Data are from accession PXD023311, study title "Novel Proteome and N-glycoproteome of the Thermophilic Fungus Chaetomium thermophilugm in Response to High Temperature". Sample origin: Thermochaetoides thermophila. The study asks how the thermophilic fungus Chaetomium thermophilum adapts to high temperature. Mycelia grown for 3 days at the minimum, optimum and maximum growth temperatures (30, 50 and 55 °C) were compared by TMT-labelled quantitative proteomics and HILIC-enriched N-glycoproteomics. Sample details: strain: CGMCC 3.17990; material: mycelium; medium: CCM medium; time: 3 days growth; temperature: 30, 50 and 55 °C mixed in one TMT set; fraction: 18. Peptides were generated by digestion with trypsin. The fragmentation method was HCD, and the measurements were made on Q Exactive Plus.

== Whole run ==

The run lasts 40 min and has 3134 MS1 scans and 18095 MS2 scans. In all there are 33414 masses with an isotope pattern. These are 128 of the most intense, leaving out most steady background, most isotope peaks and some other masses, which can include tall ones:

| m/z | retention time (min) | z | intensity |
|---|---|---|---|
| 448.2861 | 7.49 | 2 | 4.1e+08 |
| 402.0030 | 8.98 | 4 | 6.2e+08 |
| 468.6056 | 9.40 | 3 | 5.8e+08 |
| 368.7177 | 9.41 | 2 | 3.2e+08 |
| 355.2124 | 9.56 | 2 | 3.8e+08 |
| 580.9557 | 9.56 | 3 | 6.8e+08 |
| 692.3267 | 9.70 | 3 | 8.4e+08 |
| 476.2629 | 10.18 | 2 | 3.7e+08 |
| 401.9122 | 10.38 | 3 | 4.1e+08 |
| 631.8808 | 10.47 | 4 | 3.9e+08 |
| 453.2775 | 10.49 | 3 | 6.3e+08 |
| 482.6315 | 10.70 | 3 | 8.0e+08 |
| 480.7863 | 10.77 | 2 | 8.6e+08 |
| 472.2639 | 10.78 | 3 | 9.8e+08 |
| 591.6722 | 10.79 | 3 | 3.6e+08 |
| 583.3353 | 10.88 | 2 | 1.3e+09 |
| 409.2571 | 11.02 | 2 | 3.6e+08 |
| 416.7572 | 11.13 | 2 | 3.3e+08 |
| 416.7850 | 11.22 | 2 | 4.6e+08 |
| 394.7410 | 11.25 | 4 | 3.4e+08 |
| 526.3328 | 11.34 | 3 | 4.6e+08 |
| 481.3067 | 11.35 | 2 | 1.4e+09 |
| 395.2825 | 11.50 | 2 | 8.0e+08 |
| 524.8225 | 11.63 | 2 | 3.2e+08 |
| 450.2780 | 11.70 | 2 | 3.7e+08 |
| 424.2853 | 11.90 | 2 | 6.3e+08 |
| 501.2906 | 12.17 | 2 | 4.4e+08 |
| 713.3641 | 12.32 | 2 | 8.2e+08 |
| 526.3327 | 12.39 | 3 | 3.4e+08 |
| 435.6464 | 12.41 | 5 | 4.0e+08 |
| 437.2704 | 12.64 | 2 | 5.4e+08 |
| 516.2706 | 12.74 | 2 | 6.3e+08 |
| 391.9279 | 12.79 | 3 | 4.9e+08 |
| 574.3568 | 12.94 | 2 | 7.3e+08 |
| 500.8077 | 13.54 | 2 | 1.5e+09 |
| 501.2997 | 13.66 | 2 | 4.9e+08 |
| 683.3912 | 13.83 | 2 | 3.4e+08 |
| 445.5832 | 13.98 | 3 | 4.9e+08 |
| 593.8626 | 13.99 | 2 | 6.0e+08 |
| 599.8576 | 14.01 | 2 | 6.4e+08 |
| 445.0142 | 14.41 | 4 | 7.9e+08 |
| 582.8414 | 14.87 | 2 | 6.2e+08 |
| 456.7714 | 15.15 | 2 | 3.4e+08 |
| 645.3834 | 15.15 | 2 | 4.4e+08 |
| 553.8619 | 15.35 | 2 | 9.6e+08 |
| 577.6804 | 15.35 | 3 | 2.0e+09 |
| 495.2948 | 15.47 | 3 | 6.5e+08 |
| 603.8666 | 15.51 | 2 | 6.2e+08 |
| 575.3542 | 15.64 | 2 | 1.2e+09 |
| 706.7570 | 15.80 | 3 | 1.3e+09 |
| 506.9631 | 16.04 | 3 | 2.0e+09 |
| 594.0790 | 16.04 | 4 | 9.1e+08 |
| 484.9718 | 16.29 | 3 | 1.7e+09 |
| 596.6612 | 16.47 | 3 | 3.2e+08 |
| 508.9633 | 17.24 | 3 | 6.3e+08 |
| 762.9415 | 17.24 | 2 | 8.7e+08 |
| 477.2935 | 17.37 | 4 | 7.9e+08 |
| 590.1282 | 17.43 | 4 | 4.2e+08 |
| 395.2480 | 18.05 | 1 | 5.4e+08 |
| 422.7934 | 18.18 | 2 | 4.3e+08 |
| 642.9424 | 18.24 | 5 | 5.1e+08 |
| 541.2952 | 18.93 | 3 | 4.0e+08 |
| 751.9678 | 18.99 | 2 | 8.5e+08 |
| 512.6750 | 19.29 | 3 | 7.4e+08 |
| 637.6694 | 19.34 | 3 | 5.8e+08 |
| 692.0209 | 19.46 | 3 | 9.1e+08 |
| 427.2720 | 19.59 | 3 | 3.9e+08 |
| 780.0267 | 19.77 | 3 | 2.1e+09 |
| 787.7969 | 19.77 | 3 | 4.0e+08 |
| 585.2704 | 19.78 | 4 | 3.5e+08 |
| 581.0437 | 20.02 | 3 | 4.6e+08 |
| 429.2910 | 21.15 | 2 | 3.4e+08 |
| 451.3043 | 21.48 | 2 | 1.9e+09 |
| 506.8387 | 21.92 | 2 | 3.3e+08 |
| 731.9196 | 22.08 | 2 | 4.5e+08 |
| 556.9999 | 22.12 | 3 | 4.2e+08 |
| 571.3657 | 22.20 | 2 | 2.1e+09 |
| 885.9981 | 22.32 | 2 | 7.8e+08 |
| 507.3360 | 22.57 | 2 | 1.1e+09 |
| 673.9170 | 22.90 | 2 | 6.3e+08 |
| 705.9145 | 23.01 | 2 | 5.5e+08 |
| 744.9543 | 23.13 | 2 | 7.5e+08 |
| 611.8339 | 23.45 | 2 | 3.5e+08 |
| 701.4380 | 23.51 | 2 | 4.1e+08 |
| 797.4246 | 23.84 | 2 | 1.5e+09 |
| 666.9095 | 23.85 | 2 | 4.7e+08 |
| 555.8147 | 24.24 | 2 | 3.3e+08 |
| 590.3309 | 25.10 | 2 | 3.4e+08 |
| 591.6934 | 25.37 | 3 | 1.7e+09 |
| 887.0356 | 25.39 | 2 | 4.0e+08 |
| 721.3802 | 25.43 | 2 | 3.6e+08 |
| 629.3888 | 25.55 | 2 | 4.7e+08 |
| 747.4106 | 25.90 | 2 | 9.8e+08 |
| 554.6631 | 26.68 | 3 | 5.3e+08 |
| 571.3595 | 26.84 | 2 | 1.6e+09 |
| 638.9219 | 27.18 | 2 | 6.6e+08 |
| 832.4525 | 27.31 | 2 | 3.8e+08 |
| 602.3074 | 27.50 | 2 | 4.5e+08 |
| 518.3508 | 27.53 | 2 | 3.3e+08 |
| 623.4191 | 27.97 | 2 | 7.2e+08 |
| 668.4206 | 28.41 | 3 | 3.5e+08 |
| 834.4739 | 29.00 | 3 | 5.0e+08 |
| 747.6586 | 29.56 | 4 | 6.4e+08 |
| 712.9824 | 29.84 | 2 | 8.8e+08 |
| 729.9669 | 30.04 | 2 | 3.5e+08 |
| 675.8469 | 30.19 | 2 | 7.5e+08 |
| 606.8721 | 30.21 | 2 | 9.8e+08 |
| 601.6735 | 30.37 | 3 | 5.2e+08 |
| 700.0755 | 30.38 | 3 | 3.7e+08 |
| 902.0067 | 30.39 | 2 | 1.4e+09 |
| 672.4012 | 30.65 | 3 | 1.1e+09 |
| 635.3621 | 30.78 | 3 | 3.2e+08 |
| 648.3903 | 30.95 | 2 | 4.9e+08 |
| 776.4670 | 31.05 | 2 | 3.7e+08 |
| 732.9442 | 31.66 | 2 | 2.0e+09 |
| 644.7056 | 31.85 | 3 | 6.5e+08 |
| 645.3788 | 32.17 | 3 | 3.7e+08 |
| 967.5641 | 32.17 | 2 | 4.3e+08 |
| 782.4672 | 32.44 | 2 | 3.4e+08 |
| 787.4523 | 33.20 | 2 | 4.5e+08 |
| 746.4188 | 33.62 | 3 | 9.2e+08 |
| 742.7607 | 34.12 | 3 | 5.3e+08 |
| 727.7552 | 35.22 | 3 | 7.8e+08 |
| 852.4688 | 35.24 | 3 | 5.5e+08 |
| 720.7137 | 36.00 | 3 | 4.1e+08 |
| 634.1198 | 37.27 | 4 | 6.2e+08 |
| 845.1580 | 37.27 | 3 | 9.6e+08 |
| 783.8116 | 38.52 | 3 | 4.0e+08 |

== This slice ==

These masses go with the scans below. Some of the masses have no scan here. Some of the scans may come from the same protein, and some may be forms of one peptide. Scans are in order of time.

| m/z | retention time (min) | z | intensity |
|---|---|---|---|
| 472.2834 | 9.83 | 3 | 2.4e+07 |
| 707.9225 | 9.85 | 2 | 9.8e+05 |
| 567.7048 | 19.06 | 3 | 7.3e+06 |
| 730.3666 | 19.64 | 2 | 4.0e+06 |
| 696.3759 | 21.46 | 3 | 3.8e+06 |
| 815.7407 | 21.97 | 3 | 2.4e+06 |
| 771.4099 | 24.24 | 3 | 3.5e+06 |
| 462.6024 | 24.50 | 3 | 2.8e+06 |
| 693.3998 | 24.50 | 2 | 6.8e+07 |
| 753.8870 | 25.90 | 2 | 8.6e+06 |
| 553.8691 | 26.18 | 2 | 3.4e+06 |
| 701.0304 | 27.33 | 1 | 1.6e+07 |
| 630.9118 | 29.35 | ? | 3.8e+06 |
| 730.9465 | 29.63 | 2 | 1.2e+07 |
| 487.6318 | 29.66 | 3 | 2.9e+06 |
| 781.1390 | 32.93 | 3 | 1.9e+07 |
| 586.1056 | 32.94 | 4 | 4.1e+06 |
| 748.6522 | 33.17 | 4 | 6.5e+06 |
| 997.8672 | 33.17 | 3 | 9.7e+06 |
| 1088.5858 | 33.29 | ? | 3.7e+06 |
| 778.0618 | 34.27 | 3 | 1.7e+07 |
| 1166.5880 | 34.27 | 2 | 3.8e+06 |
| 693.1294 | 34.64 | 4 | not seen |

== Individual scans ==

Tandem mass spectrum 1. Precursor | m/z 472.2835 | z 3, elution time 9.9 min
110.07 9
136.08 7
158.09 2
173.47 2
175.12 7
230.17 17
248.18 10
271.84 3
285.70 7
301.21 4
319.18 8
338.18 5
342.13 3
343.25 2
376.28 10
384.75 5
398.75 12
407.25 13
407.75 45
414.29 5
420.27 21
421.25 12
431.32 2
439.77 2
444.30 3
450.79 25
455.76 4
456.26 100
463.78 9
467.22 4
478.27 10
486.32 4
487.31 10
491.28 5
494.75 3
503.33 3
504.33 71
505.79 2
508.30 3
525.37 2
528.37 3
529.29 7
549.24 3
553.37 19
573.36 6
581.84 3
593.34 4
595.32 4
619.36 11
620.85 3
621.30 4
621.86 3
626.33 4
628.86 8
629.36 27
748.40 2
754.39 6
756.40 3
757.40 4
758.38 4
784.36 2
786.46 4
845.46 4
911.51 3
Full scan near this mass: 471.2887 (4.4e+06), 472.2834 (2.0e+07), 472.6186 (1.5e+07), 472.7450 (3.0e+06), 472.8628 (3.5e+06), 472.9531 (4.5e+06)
Marked peaks: whole tag at 230.17, b3^2 at 285.70, b1 at 301.21, internal PEN[+0.9840] at 342.13, y1 at 376.28, b5^2 at 398.75, b2 at 414.29, b6^2 at 456.26, y2-H2O at 486.32, y2-NH3 at 487.31, y2 at 504.33, b3-NH3 at 553.37, y3 at 619.36, y4 at 748.40, y5 at 845.46, b6 at 911.51
Proposed peptide: [+229.1629]-ALRPEN[+0.9840]QK[+229.1629]
Match probability: 99%

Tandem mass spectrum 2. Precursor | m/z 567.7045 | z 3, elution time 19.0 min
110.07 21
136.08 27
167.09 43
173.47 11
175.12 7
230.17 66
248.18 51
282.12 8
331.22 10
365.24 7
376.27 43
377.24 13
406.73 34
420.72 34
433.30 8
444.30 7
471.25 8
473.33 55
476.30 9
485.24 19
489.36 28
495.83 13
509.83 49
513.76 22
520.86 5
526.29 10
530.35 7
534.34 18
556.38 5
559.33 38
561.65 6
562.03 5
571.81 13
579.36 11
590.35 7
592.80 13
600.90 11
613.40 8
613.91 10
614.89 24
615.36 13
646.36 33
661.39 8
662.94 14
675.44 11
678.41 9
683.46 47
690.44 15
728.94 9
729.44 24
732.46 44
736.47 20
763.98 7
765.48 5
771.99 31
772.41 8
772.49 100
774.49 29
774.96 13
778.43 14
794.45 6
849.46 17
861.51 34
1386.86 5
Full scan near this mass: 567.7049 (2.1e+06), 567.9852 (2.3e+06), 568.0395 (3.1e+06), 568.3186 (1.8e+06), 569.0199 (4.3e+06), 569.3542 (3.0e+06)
Marked peaks: whole tag at 230.17, y1 at 376.27, b1 at 377.24, y2 at 473.33, b2 at 476.30, b5^2 at 509.83, y5^2 at 520.86, y6^2 at 556.38, precursor-NH3^3 at 562.03, b3 at 590.35, y7^2 at 613.40, y7^2 iso1 at 613.91, b7^2 at 614.89, b4 at 661.39, y8^2 at 662.94, y4 at 683.46
Proposed peptide: [+229.1629]-FVNAK[+229.1629]PLPK[+229.1629]
Match probability: 99%

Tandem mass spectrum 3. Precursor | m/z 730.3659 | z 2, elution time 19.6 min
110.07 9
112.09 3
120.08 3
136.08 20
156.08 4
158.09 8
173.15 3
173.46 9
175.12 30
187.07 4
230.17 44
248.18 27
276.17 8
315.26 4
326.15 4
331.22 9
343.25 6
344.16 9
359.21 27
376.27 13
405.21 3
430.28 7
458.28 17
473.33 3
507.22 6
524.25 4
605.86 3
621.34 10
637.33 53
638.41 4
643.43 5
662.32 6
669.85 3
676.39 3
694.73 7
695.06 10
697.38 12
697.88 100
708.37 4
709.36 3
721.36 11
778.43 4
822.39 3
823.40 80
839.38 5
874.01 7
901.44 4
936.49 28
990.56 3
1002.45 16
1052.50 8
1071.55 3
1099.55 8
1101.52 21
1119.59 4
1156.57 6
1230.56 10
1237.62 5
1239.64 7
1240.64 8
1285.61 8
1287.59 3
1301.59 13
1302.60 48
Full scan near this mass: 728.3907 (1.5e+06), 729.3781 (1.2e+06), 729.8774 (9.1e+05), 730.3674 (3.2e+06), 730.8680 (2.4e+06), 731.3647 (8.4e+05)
Marked peaks: immonium R-NH3 at 112.09, immonium Y at 136.08, y1-NH3 at 158.09, y1 at 175.12, internal GE at 187.07, whole tag at 230.17, a1 at 331.22, y3-NH3 at 344.16, b1 at 359.21, a2 at 430.28, b2 at 458.28, y4-NH3 at 507.22, y4 at 524.25, b3 at 621.34, y5 at 637.33, b4 at 708.37, precursor-H2O^2 at 721.36, b5 at 823.40, y7 at 839.38, b6 at 936.49, y8 at 1002.45, a7 at 1071.55, b7 at 1099.55, y9 at 1101.52, b8 at 1156.57, b9 at 1285.61
Proposed peptide: [+229.1629]-EVYSDLYGER
Match probability: 99%

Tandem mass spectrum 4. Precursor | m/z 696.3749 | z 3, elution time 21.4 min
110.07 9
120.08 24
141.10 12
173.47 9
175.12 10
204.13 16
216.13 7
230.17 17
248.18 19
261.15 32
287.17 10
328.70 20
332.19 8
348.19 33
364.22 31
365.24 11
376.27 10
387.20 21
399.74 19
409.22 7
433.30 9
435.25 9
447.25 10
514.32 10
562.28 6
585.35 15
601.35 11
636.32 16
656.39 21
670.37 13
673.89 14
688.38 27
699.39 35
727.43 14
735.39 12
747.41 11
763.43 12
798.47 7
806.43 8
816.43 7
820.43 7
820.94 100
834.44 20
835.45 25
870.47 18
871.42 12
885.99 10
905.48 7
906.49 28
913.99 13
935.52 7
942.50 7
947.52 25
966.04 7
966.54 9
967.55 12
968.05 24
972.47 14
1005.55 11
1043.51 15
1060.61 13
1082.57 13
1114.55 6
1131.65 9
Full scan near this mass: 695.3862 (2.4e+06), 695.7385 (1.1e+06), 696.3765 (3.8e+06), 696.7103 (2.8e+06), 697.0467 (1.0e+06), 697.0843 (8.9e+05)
Marked peaks: immonium F at 120.08, whole tag at 230.17, y1 at 376.27, y2 at 433.30, b3 at 514.32, b4 at 601.35, b5-H2O at 670.37, b5 at 688.38, b6 at 835.45, b7 at 906.49, b8 at 1005.55, y7 at 1082.57
Proposed peptide: [+229.1629]-GINSSFAVYQD[+57.0215]VSGK[+229.1629]
Match probability: 70%

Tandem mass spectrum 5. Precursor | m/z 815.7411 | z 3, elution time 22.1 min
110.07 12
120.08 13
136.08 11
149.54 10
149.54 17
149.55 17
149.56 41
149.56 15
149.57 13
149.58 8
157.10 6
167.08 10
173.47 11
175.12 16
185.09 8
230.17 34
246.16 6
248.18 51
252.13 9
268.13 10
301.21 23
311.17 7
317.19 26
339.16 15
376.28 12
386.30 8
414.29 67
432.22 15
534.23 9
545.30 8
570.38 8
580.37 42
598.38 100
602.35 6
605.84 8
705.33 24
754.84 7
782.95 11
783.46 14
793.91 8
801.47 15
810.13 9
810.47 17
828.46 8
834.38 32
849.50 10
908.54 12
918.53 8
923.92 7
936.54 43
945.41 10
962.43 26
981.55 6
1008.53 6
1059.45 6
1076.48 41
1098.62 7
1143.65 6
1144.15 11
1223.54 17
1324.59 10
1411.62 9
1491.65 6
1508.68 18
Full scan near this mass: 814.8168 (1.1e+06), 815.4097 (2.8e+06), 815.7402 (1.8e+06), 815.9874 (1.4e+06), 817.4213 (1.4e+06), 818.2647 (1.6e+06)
Marked peaks: immonium F at 120.08, internal PS-CO at 157.10, internal PS-H2O at 167.08, y1 at 175.12, internal PS at 185.09, whole tag at 230.17, y2 at 246.16, internal PPG at 252.13, b1 at 301.21, y3 at 317.19, internal SPPG at 339.16, a2 at 386.30, b2 at 414.29, y4 at 432.22, y5 at 545.30, a4 at 570.38, b4-H2O at 580.37, b4 at 598.38, y6 at 705.33, y13^2 at 754.84, y7 at 834.38, b7 at 849.50, a8 at 908.54, b8-H2O at 918.53, y17^2 at 923.92, b8 at 936.54, y8-NH3 at 945.41, y8 at 962.43, y9-NH3 at 1059.45, y9 at 1076.48, y10 at 1223.54, y11 at 1324.59, y12 at 1411.62, y13-NH3 at 1491.65, y13 at 1508.68
Proposed peptide: [+229.1629]-AIPSPPGSPSTFNQEC[+57.0215]IDAAR via the M+1 peak
Match probability: 99%

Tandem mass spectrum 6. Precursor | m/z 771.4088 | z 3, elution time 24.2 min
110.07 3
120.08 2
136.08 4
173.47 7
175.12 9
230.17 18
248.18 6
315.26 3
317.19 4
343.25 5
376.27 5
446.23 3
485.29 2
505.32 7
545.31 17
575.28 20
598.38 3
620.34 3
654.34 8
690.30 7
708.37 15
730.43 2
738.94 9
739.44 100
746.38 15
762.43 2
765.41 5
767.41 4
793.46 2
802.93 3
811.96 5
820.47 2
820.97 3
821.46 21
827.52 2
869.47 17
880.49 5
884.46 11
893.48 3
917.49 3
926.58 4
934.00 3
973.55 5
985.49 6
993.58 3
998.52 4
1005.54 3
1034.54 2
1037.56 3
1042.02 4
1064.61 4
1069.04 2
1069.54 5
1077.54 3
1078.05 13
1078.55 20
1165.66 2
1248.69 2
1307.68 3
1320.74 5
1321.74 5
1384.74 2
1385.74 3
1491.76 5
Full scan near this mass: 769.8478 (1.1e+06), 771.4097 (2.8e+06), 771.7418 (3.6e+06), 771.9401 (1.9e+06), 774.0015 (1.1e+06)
Marked peaks: immonium Y at 136.08, y1 at 175.12, whole tag at 230.17, a1 at 315.26, y3 at 317.19, b1 at 343.25, y4 at 446.23, b3 at 545.31, y5 at 575.28, y9^2 at 654.34, y6 at 690.30, b4 at 708.37, y11^2 at 746.38, precursor-H2O^3 at 765.41, a5 at 793.46, y12^2 at 802.93, b10^2 at 811.96, b5 at 821.46, b11^2 at 869.47, y13^2 at 884.46, internal PSPYK[+229.1629]N[+0.9840] at 917.49, b12^2 at 934.00, y15^2 at 985.49, b13^2 at 998.52, b7 at 1005.54, y9 at 1307.68, y11 at 1491.76
Proposed peptide: [+229.1629]-LSDYLPSPYK[+229.1629]N[+0.9840]EEAAR
Match probability: 99%

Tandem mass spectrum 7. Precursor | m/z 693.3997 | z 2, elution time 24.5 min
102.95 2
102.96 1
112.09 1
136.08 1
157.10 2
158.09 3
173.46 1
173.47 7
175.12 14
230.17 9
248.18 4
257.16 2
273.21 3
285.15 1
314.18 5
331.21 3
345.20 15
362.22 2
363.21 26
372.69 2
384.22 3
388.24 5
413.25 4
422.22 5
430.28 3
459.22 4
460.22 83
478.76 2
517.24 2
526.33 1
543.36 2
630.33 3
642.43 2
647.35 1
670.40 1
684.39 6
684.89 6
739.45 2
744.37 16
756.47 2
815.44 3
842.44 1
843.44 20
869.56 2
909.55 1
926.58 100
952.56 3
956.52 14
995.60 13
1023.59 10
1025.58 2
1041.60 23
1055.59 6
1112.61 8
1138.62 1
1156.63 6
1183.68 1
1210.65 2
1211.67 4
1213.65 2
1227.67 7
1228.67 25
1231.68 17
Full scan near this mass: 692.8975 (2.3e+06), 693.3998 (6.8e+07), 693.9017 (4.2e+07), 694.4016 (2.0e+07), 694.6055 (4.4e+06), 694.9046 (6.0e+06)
Marked peaks: immonium R-NH3 at 112.09, internal VG at 157.10, y1-NH3 at 158.09, y1 at 175.12, whole tag at 230.17, y2-NH3 at 257.16, internal GLN at 285.15, y3-NH3 at 314.18, y3 at 331.21, b1 at 345.20, internal GLNV at 384.22, y4-NH3 at 413.25, y4 at 430.28, b2 at 460.22, b3 at 517.24, y5-NH3 at 526.33, y5 at 543.36, b4 at 630.33, y6 at 642.43, precursor-H2O^2 at 684.39, precursor-H2O^2 iso1 at 684.89, y7-NH3 at 739.45, b5 at 744.37, y7 at 756.47, a6 at 815.44, b6 at 843.44, y8 at 869.56, y9-NH3 at 909.55, y9 at 926.58, b7 at 956.52, y10 at 1041.60, b8 at 1055.59, b9 at 1112.61
Proposed peptide: [+229.1629]-DN[+0.9840]GLNVIVGVR
Match probability: 99%

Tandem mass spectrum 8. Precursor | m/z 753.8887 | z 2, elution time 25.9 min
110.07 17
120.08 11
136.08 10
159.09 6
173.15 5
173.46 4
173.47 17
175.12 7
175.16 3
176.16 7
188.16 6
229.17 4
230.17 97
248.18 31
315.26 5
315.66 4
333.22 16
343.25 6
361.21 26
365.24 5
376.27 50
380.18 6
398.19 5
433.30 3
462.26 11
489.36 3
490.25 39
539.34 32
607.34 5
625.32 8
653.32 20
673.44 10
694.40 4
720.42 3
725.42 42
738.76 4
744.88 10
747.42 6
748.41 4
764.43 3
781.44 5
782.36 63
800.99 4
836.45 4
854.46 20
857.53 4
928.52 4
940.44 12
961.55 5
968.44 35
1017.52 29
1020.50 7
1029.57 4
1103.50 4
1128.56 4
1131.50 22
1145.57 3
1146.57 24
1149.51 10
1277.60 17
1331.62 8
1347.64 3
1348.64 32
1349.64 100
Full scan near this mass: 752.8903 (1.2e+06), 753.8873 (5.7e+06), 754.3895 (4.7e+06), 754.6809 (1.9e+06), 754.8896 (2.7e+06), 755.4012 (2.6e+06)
Marked peaks: immonium Y at 136.08, immonium W at 159.09, whole tag at 230.17, a1 at 333.22, b1 at 361.21, y1 at 376.27, a2 at 462.26, b2 at 490.25, y2 at 539.34, a3 at 625.32, b3 at 653.32, y3 at 725.42, precursor-H2O^2 at 744.88, b4 at 782.36, y4-H2O at 836.45, y4 at 854.46, a5 at 940.44, b5 at 968.44, y5 at 1017.52, a6 at 1103.50, y6-H2O at 1128.56, b6 at 1131.50, y6 at 1146.57
Proposed peptide: [+229.1629]-MEYEWYK[+229.1629]
Match probability: 99%

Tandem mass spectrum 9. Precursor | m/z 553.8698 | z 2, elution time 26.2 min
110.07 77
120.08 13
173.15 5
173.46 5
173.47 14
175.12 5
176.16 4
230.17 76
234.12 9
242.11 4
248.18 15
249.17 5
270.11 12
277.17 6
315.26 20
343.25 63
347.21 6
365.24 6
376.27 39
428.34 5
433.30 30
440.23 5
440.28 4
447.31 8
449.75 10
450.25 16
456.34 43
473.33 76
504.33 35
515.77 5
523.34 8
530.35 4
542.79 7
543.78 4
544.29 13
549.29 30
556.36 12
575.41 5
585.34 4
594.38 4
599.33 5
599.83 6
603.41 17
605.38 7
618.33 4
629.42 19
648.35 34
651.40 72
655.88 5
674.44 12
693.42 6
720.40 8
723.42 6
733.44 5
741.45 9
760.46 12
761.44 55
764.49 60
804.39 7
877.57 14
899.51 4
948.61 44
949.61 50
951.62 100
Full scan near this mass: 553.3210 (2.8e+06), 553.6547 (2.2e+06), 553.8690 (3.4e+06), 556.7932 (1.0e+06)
Marked peaks: no ion series assigned
Proposed peptide: no peptide assigned
Part of the spectrum fits: [+229.1629]-GFDVLHMGVPK[+229.1629]/3 at m/z 553.32, with y1 at 376.27, y2 at 473.33, b3 at 549.29, y4 at 629.42, b4 at 648.35, y5 at 760.46, b5 at 761.44

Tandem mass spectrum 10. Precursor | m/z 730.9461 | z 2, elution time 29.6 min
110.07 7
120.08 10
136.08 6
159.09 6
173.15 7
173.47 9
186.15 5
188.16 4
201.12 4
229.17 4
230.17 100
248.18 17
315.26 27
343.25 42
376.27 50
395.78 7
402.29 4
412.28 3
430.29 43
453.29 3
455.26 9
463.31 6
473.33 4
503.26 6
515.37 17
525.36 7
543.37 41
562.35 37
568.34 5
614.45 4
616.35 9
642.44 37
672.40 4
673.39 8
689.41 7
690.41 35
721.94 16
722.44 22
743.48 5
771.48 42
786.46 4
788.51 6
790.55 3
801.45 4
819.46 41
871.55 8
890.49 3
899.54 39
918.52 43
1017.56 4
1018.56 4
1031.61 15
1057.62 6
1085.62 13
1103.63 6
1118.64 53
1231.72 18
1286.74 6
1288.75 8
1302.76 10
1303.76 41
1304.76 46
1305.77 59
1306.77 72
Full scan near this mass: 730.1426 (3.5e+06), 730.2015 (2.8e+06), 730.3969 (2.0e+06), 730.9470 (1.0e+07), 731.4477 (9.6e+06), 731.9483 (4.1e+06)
Marked peaks: immonium W at 159.09, internal SI at 201.12, whole tag at 230.17, a1 at 315.26, b1 at 343.25, y1 at 376.27, a2 at 402.29, b2-H2O at 412.28, b2 at 430.29, a3 at 515.37, b3-H2O at 525.36, b3 at 543.37, y2 at 562.35, a4 at 614.45, b4 at 642.44, y3-H2O at 672.40, y3-NH3 at 673.39, y3 at 690.41, precursor-H2O^2 at 721.94, precursor-NH3^2 at 722.44, a5 at 743.48, b5 at 771.48, y4-H2O at 801.45, y4 at 819.46, a6 at 871.55, b6 at 899.54, y5 at 918.52, y6 at 1031.61, a7 at 1057.62, b7 at 1085.62, y7 at 1118.64
Proposed peptide: [+229.1629]-LSIVEQWK[+229.1629]
Match probability: 99%

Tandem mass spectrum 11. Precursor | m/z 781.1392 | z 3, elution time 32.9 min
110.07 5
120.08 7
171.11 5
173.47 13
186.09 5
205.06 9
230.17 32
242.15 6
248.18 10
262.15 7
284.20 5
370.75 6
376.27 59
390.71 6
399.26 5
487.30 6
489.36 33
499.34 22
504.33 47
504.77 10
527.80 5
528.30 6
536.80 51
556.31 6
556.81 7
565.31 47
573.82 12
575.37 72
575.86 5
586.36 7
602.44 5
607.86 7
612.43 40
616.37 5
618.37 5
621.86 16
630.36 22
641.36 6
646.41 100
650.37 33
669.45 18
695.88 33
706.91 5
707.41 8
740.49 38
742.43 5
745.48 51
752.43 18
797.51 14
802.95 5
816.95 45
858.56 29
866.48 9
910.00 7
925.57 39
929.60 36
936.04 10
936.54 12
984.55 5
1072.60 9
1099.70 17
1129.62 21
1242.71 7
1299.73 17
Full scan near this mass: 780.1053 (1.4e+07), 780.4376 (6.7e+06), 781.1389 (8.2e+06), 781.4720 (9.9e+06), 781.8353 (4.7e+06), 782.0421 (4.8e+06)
Marked peaks: internal IG at 171.11, internal GQ at 186.09, internal M[+15.9949]G at 205.06, whole tag at 230.17, internal IGA at 242.15, internal LGI at 284.20, y1 at 376.27, y2-NH3 at 487.30, b3 at 499.34, y2 at 504.33, y3 at 575.37, b4 at 612.43, y4 at 646.41, b5 at 669.45, b6 at 740.49, y5 at 745.48, b7 at 797.51, y6 at 858.56, b8 at 925.57, y7 at 929.60, b9 at 1072.60, y9 at 1099.70, b10 at 1129.62, b11 at 1242.71, b12 at 1299.73
Proposed peptide: [+229.1629]-LGVIGAGQM[+15.9949]GLGIALVAAQK[+229.1629]
Match probability: 99%

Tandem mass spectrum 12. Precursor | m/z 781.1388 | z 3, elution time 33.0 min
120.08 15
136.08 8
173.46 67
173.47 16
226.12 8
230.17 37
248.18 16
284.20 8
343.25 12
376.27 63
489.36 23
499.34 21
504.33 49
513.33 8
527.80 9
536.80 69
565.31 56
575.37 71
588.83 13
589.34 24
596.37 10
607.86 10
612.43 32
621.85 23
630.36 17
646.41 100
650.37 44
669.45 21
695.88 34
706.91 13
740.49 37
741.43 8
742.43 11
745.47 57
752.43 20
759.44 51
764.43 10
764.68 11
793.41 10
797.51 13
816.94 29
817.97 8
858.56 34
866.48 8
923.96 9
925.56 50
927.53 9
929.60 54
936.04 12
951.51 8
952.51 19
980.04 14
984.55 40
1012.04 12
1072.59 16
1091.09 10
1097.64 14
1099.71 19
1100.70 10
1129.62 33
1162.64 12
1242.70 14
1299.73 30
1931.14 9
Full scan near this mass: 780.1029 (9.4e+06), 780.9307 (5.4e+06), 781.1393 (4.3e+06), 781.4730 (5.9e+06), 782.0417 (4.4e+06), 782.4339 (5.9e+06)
The same precursor as scan 11 and at about the same time. Shared peaks include scan 11's y1, y2, y3, y4, y5, y6, y7 and y9.
Marked peaks: whole tag at 230.17, internal LGI at 284.20, b1 at 343.25, y1 at 376.27, b3 at 499.34, y2 at 504.33, y8-NH3^2 at 513.33, y3 at 575.37, b4 at 612.43, y4 at 646.41, b5 at 669.45, b6 at 740.49, y5 at 745.47, y13-NH3^2 at 764.43, b7 at 797.51, y6 at 858.56, b8 at 925.56, y7 at 929.60, b9 at 1072.59, y9 at 1099.71, b10 at 1129.62, b11 at 1242.70, b12 at 1299.73
Proposed peptide: [+229.1629]-LGVIGAGQM[+15.9949]GLGIALVAAQK[+229.1629]
Match probability: 99%

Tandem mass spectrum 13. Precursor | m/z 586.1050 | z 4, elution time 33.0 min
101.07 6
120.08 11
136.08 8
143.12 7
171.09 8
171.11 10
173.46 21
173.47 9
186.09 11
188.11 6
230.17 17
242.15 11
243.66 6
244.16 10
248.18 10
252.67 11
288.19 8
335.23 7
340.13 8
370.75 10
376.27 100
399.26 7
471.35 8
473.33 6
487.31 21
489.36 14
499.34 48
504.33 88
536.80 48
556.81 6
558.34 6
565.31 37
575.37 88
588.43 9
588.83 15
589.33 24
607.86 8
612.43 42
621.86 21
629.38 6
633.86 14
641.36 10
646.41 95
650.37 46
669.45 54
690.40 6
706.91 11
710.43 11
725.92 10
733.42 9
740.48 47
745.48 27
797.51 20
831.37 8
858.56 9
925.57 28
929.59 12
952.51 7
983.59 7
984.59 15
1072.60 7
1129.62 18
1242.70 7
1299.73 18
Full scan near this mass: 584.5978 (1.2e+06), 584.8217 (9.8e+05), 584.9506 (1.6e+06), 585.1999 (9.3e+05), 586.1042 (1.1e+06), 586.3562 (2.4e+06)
The same neutral mass as scan 12, at another charge and at about the same time. Recurring here: scan 12's b12, y1, y2, y3, y4, y5, y6 and y7.
Marked peaks: immonium Q at 101.07, internal IG-CO at 143.12, internal IG at 171.11, internal GQ at 186.09, whole tag at 230.17, internal IGA at 242.15, y2-NH3^2 at 244.16, y2^2 at 252.67, y3^2 at 288.19, y1 at 376.27, a3 at 471.35, y2-NH3 at 487.31, b3 at 499.34, y2 at 504.33, y3-NH3 at 558.34, y3 at 575.37, b4 at 612.43, y4-NH3 at 629.38, y4 at 646.41, b5 at 669.45, b6 at 740.48, y5 at 745.48, b7 at 797.51, y6 at 858.56, b8 at 925.57, y7 at 929.59, b9 at 1072.60, b10 at 1129.62, b11 at 1242.70, b12 at 1299.73
Proposed peptide: [+229.1629]-LGVIGAGQM[+15.9949]GLGIALVAAQK[+229.1629]
Match probability: 99%

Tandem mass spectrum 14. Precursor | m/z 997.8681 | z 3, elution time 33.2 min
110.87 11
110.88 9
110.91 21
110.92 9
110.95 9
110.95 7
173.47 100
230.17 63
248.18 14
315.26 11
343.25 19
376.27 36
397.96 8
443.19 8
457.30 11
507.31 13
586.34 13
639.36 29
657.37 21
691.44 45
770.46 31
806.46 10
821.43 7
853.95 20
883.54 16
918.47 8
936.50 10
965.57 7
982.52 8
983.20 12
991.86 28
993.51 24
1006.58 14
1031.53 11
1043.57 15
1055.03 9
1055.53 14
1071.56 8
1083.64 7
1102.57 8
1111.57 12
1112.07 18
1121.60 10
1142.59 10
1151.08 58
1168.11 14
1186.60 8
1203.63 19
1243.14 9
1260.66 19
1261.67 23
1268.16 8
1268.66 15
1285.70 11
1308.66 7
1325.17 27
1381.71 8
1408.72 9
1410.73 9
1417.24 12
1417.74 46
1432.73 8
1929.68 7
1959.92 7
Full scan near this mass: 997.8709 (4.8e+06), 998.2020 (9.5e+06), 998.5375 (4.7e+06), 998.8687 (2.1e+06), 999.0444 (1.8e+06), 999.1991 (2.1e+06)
Marked peaks: whole tag at 230.17, a1 at 315.26, b1 at 343.25, y1 at 376.27, b2 at 457.30, y2 at 507.31, b3 at 586.34, y9^2 at 639.36, b4 at 657.37, y4 at 691.44, b5 at 770.46, y5 at 806.46, y14^2 at 853.95, b6 at 883.54, y15^2 at 918.47, precursor-H2O^3 at 991.86, b16^2 at 993.51, y7 at 1006.58, b7 at 1043.57, y17^2 at 1055.03, y17^2 iso1 at 1055.53, y18-H2O^2 at 1102.57, y18^2 at 1111.57, y18^2 iso1 at 1112.07, y8 at 1121.60, b19^2 at 1151.08, y19^2 at 1168.11, b20^2 at 1186.60, y20^2 at 1203.63, b21^2 at 1243.14, y21^2 at 1268.16, b9-NH3 at 1268.66, b9 at 1285.70, b22^2 at 1308.66, y22^2 at 1325.17, y11-NH3 at 1432.73
Proposed peptide: [+229.1629]-INEAIIC[+57.0215]LETGVGDRDSIDAIMK[+229.1629]
Match probability: 99%

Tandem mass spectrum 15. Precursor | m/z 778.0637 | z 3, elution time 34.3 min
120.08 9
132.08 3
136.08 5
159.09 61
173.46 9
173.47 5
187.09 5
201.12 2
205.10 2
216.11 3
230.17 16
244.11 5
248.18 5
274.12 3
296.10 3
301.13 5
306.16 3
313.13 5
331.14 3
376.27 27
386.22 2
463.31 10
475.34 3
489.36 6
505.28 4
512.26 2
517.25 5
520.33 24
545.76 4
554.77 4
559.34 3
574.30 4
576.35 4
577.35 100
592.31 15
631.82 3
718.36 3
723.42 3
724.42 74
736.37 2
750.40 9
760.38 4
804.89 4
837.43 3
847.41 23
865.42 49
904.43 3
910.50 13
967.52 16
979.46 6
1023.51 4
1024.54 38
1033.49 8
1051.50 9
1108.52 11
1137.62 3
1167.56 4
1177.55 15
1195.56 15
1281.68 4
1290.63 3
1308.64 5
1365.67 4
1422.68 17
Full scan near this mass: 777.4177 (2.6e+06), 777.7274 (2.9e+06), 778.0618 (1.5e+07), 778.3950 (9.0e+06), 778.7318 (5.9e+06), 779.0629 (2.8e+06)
Marked peaks: immonium F at 120.08, immonium W at 159.09, internal SL at 201.12, internal FG at 205.10, internal WG-CO at 216.11, whole tag at 230.17, internal WG at 244.11, internal SW at 274.12, internal GGW at 301.13, internal SWG-H2O at 313.13, internal SWG at 331.14, y1 at 376.27, y2 at 463.31, b3 at 505.28, y3 at 520.33, y4-H2O at 559.34, b4-H2O at 574.30, y4 at 577.35, b4 at 592.31, y5 at 724.42, b5-H2O at 760.38, a6 at 837.43, b6-H2O at 847.41, b6 at 865.42, y6 at 910.50, y7 at 967.52, y8 at 1024.54, b7-H2O at 1033.49, b7 at 1051.50, b8 at 1108.52, y9 at 1137.62, a9 at 1167.56, b9-H2O at 1177.55, b9 at 1195.56, y11 at 1281.68, b10-H2O at 1290.63, b10 at 1308.64, b11 at 1365.67, b12 at 1422.68
Proposed peptide: [+229.1629]-STSSWSWGSLGGWFGGSK[+229.1629]
Match probability: 99%

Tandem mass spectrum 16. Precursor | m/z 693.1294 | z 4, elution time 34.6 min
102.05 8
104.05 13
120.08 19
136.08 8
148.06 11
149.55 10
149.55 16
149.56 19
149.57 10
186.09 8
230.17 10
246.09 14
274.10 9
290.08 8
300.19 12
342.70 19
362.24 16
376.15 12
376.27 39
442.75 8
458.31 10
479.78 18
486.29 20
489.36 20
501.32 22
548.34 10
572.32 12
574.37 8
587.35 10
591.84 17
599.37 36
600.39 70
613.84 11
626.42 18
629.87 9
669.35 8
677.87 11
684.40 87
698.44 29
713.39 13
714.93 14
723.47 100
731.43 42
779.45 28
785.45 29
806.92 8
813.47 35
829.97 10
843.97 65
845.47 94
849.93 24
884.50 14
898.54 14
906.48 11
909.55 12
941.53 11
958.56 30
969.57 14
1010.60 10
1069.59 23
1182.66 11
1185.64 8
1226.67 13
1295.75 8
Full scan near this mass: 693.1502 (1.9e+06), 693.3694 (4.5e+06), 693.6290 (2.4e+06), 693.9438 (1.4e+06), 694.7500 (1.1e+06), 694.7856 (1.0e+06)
Marked peaks: immonium E at 102.05, immonium M at 104.05, whole tag at 230.17, internal MN at 246.09, internal SDA at 274.10, y4^2 at 362.24, y1 at 376.27, y2 at 489.36, b3 at 501.32, b4 at 600.39, y8^2 at 613.84, y3 at 626.42, y9-NH3^2 at 669.35, y9^2 at 677.87, y10^2 at 713.39, y4 at 723.47, b5 at 731.43, b6 at 845.47, y13^2 at 849.93, y14^2 at 906.48, y5 at 909.55, b7-NH3 at 941.53, b7 at 958.56, y6 at 1010.60, y8 at 1226.67
Proposed peptide: [+229.1629]-GTIVMNLLSDAAQSETWPHIK[+229.1629]
Match probability: 99%

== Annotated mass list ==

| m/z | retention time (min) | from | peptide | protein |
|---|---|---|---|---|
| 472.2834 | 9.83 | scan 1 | [+229.1629]-ALRPEN[+0.9840]QK[+229.1629] | Ketol-acid reductoisomerase, mitochondrial (G0SDG3) |
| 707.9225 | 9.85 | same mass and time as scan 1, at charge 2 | [+229.1629]-ALRPEN[+0.9840]QK[+229.1629] | Ketol-acid reductoisomerase, mitochondrial (G0SDG3) |
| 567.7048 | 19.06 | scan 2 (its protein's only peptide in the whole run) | [+229.1629]-FVNAK[+229.1629]PLPK[+229.1629] | Zn(2)-C6 fungal-type domain-containing protein (G0S0T7) (rests on one peptide) |
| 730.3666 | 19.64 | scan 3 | [+229.1629]-EVYSDLYGER | Ketol-acid reductoisomerase, mitochondrial (G0SDG3) |
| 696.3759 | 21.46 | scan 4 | [+229.1629]-GINSSFAVYQD[+57.0215]VSGK[+229.1629] (uncertain) | Ketol-acid reductoisomerase, mitochondrial (G0SDG3), if the peptide is right |
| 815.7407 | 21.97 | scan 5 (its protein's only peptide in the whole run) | [+229.1629]-AIPSPPGSPSTFNQEC[+57.0215]IDAAR via the M+1 peak | Zn(2)-C6 fungal-type domain-containing protein (G0S0T7) (rests on one peptide) |
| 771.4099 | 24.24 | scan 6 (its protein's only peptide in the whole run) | [+229.1629]-LSDYLPSPYK[+229.1629]N[+0.9840]EEAAR | quinol--cytochrome-c reductase (G0SES2) (rests on one peptide) |
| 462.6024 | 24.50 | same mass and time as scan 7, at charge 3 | [+229.1629]-DN[+0.9840]GLNVIVGVR | Ketol-acid reductoisomerase, mitochondrial (G0SDG3) |
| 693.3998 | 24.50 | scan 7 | [+229.1629]-DN[+0.9840]GLNVIVGVR | Ketol-acid reductoisomerase, mitochondrial (G0SDG3) |
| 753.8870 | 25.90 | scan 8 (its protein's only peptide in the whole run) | [+229.1629]-MEYEWYK[+229.1629] | Uncharacterized protein (G0S7T3) (rests on one peptide) |
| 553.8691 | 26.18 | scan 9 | unknown | - |
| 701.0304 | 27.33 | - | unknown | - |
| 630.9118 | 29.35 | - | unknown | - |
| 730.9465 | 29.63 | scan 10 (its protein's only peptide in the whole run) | [+229.1629]-LSIVEQWK[+229.1629] | Oxidation resistance protein 1 (G0SB07) (rests on one peptide) |
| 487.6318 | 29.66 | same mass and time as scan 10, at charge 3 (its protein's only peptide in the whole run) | [+229.1629]-LSIVEQWK[+229.1629] | Oxidation resistance protein 1 (G0SB07) (rests on one peptide) |
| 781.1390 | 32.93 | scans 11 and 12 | [+229.1629]-LGVIGAGQM[+15.9949]GLGIALVAAQK[+229.1629] | 3-hydroxybutyryl-CoA dehydrogenase-like protein (G0S824) |
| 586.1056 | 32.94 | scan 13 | [+229.1629]-LGVIGAGQM[+15.9949]GLGIALVAAQK[+229.1629] | 3-hydroxybutyryl-CoA dehydrogenase-like protein (G0S824) |
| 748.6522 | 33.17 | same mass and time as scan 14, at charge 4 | [+229.1629]-INEAIIC[+57.0215]LETGVGDRDSIDAIMK[+229.1629] | 3-hydroxybutyryl-CoA dehydrogenase-like protein (G0S824) |
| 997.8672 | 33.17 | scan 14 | [+229.1629]-INEAIIC[+57.0215]LETGVGDRDSIDAIMK[+229.1629] | 3-hydroxybutyryl-CoA dehydrogenase-like protein (G0S824) |
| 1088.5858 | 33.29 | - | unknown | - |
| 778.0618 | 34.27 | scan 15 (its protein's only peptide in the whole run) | [+229.1629]-STSSWSWGSLGGWFGGSK[+229.1629] | HIG1 domain-containing protein (G0SAX4) (rests on one peptide) |
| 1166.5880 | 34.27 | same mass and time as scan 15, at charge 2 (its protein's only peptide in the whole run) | [+229.1629]-STSSWSWGSLGGWFGGSK[+229.1629] | HIG1 domain-containing protein (G0SAX4) (rests on one peptide) |
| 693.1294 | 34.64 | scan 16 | [+229.1629]-GTIVMNLLSDAAQSETWPHIK[+229.1629] | Ketol-acid reductoisomerase, mitochondrial (G0SDG3) |

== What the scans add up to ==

- Scans 1, 3, 7 and 16: 4 peptides of Ketol-acid reductoisomerase, mitochondrial (CTHT_0051680, G0SDG3, Chaetomium thermophilum). These scans cover residues 107-117, 147-167, 260-269 and 398-405 of its 405 residues. Scan 4 may belong here too.
- Scans 2 and 5: 2 peptides of Zn(2)-C6 fungal-type domain-containing protein (CTHT_0011190, G0S0T7, Chaetomium thermophilum). These scans cover residues 231-239 and 551-571 of its 804 residues.
- Scans 11, 12, 13 and 14: 2 peptides of 3-hydroxybutyryl-CoA dehydrogenase-like protein (CTHT_0029120, G0S824, Chaetomium thermophilum). These scans cover residues 32-51 and 232-254 of its 318 residues.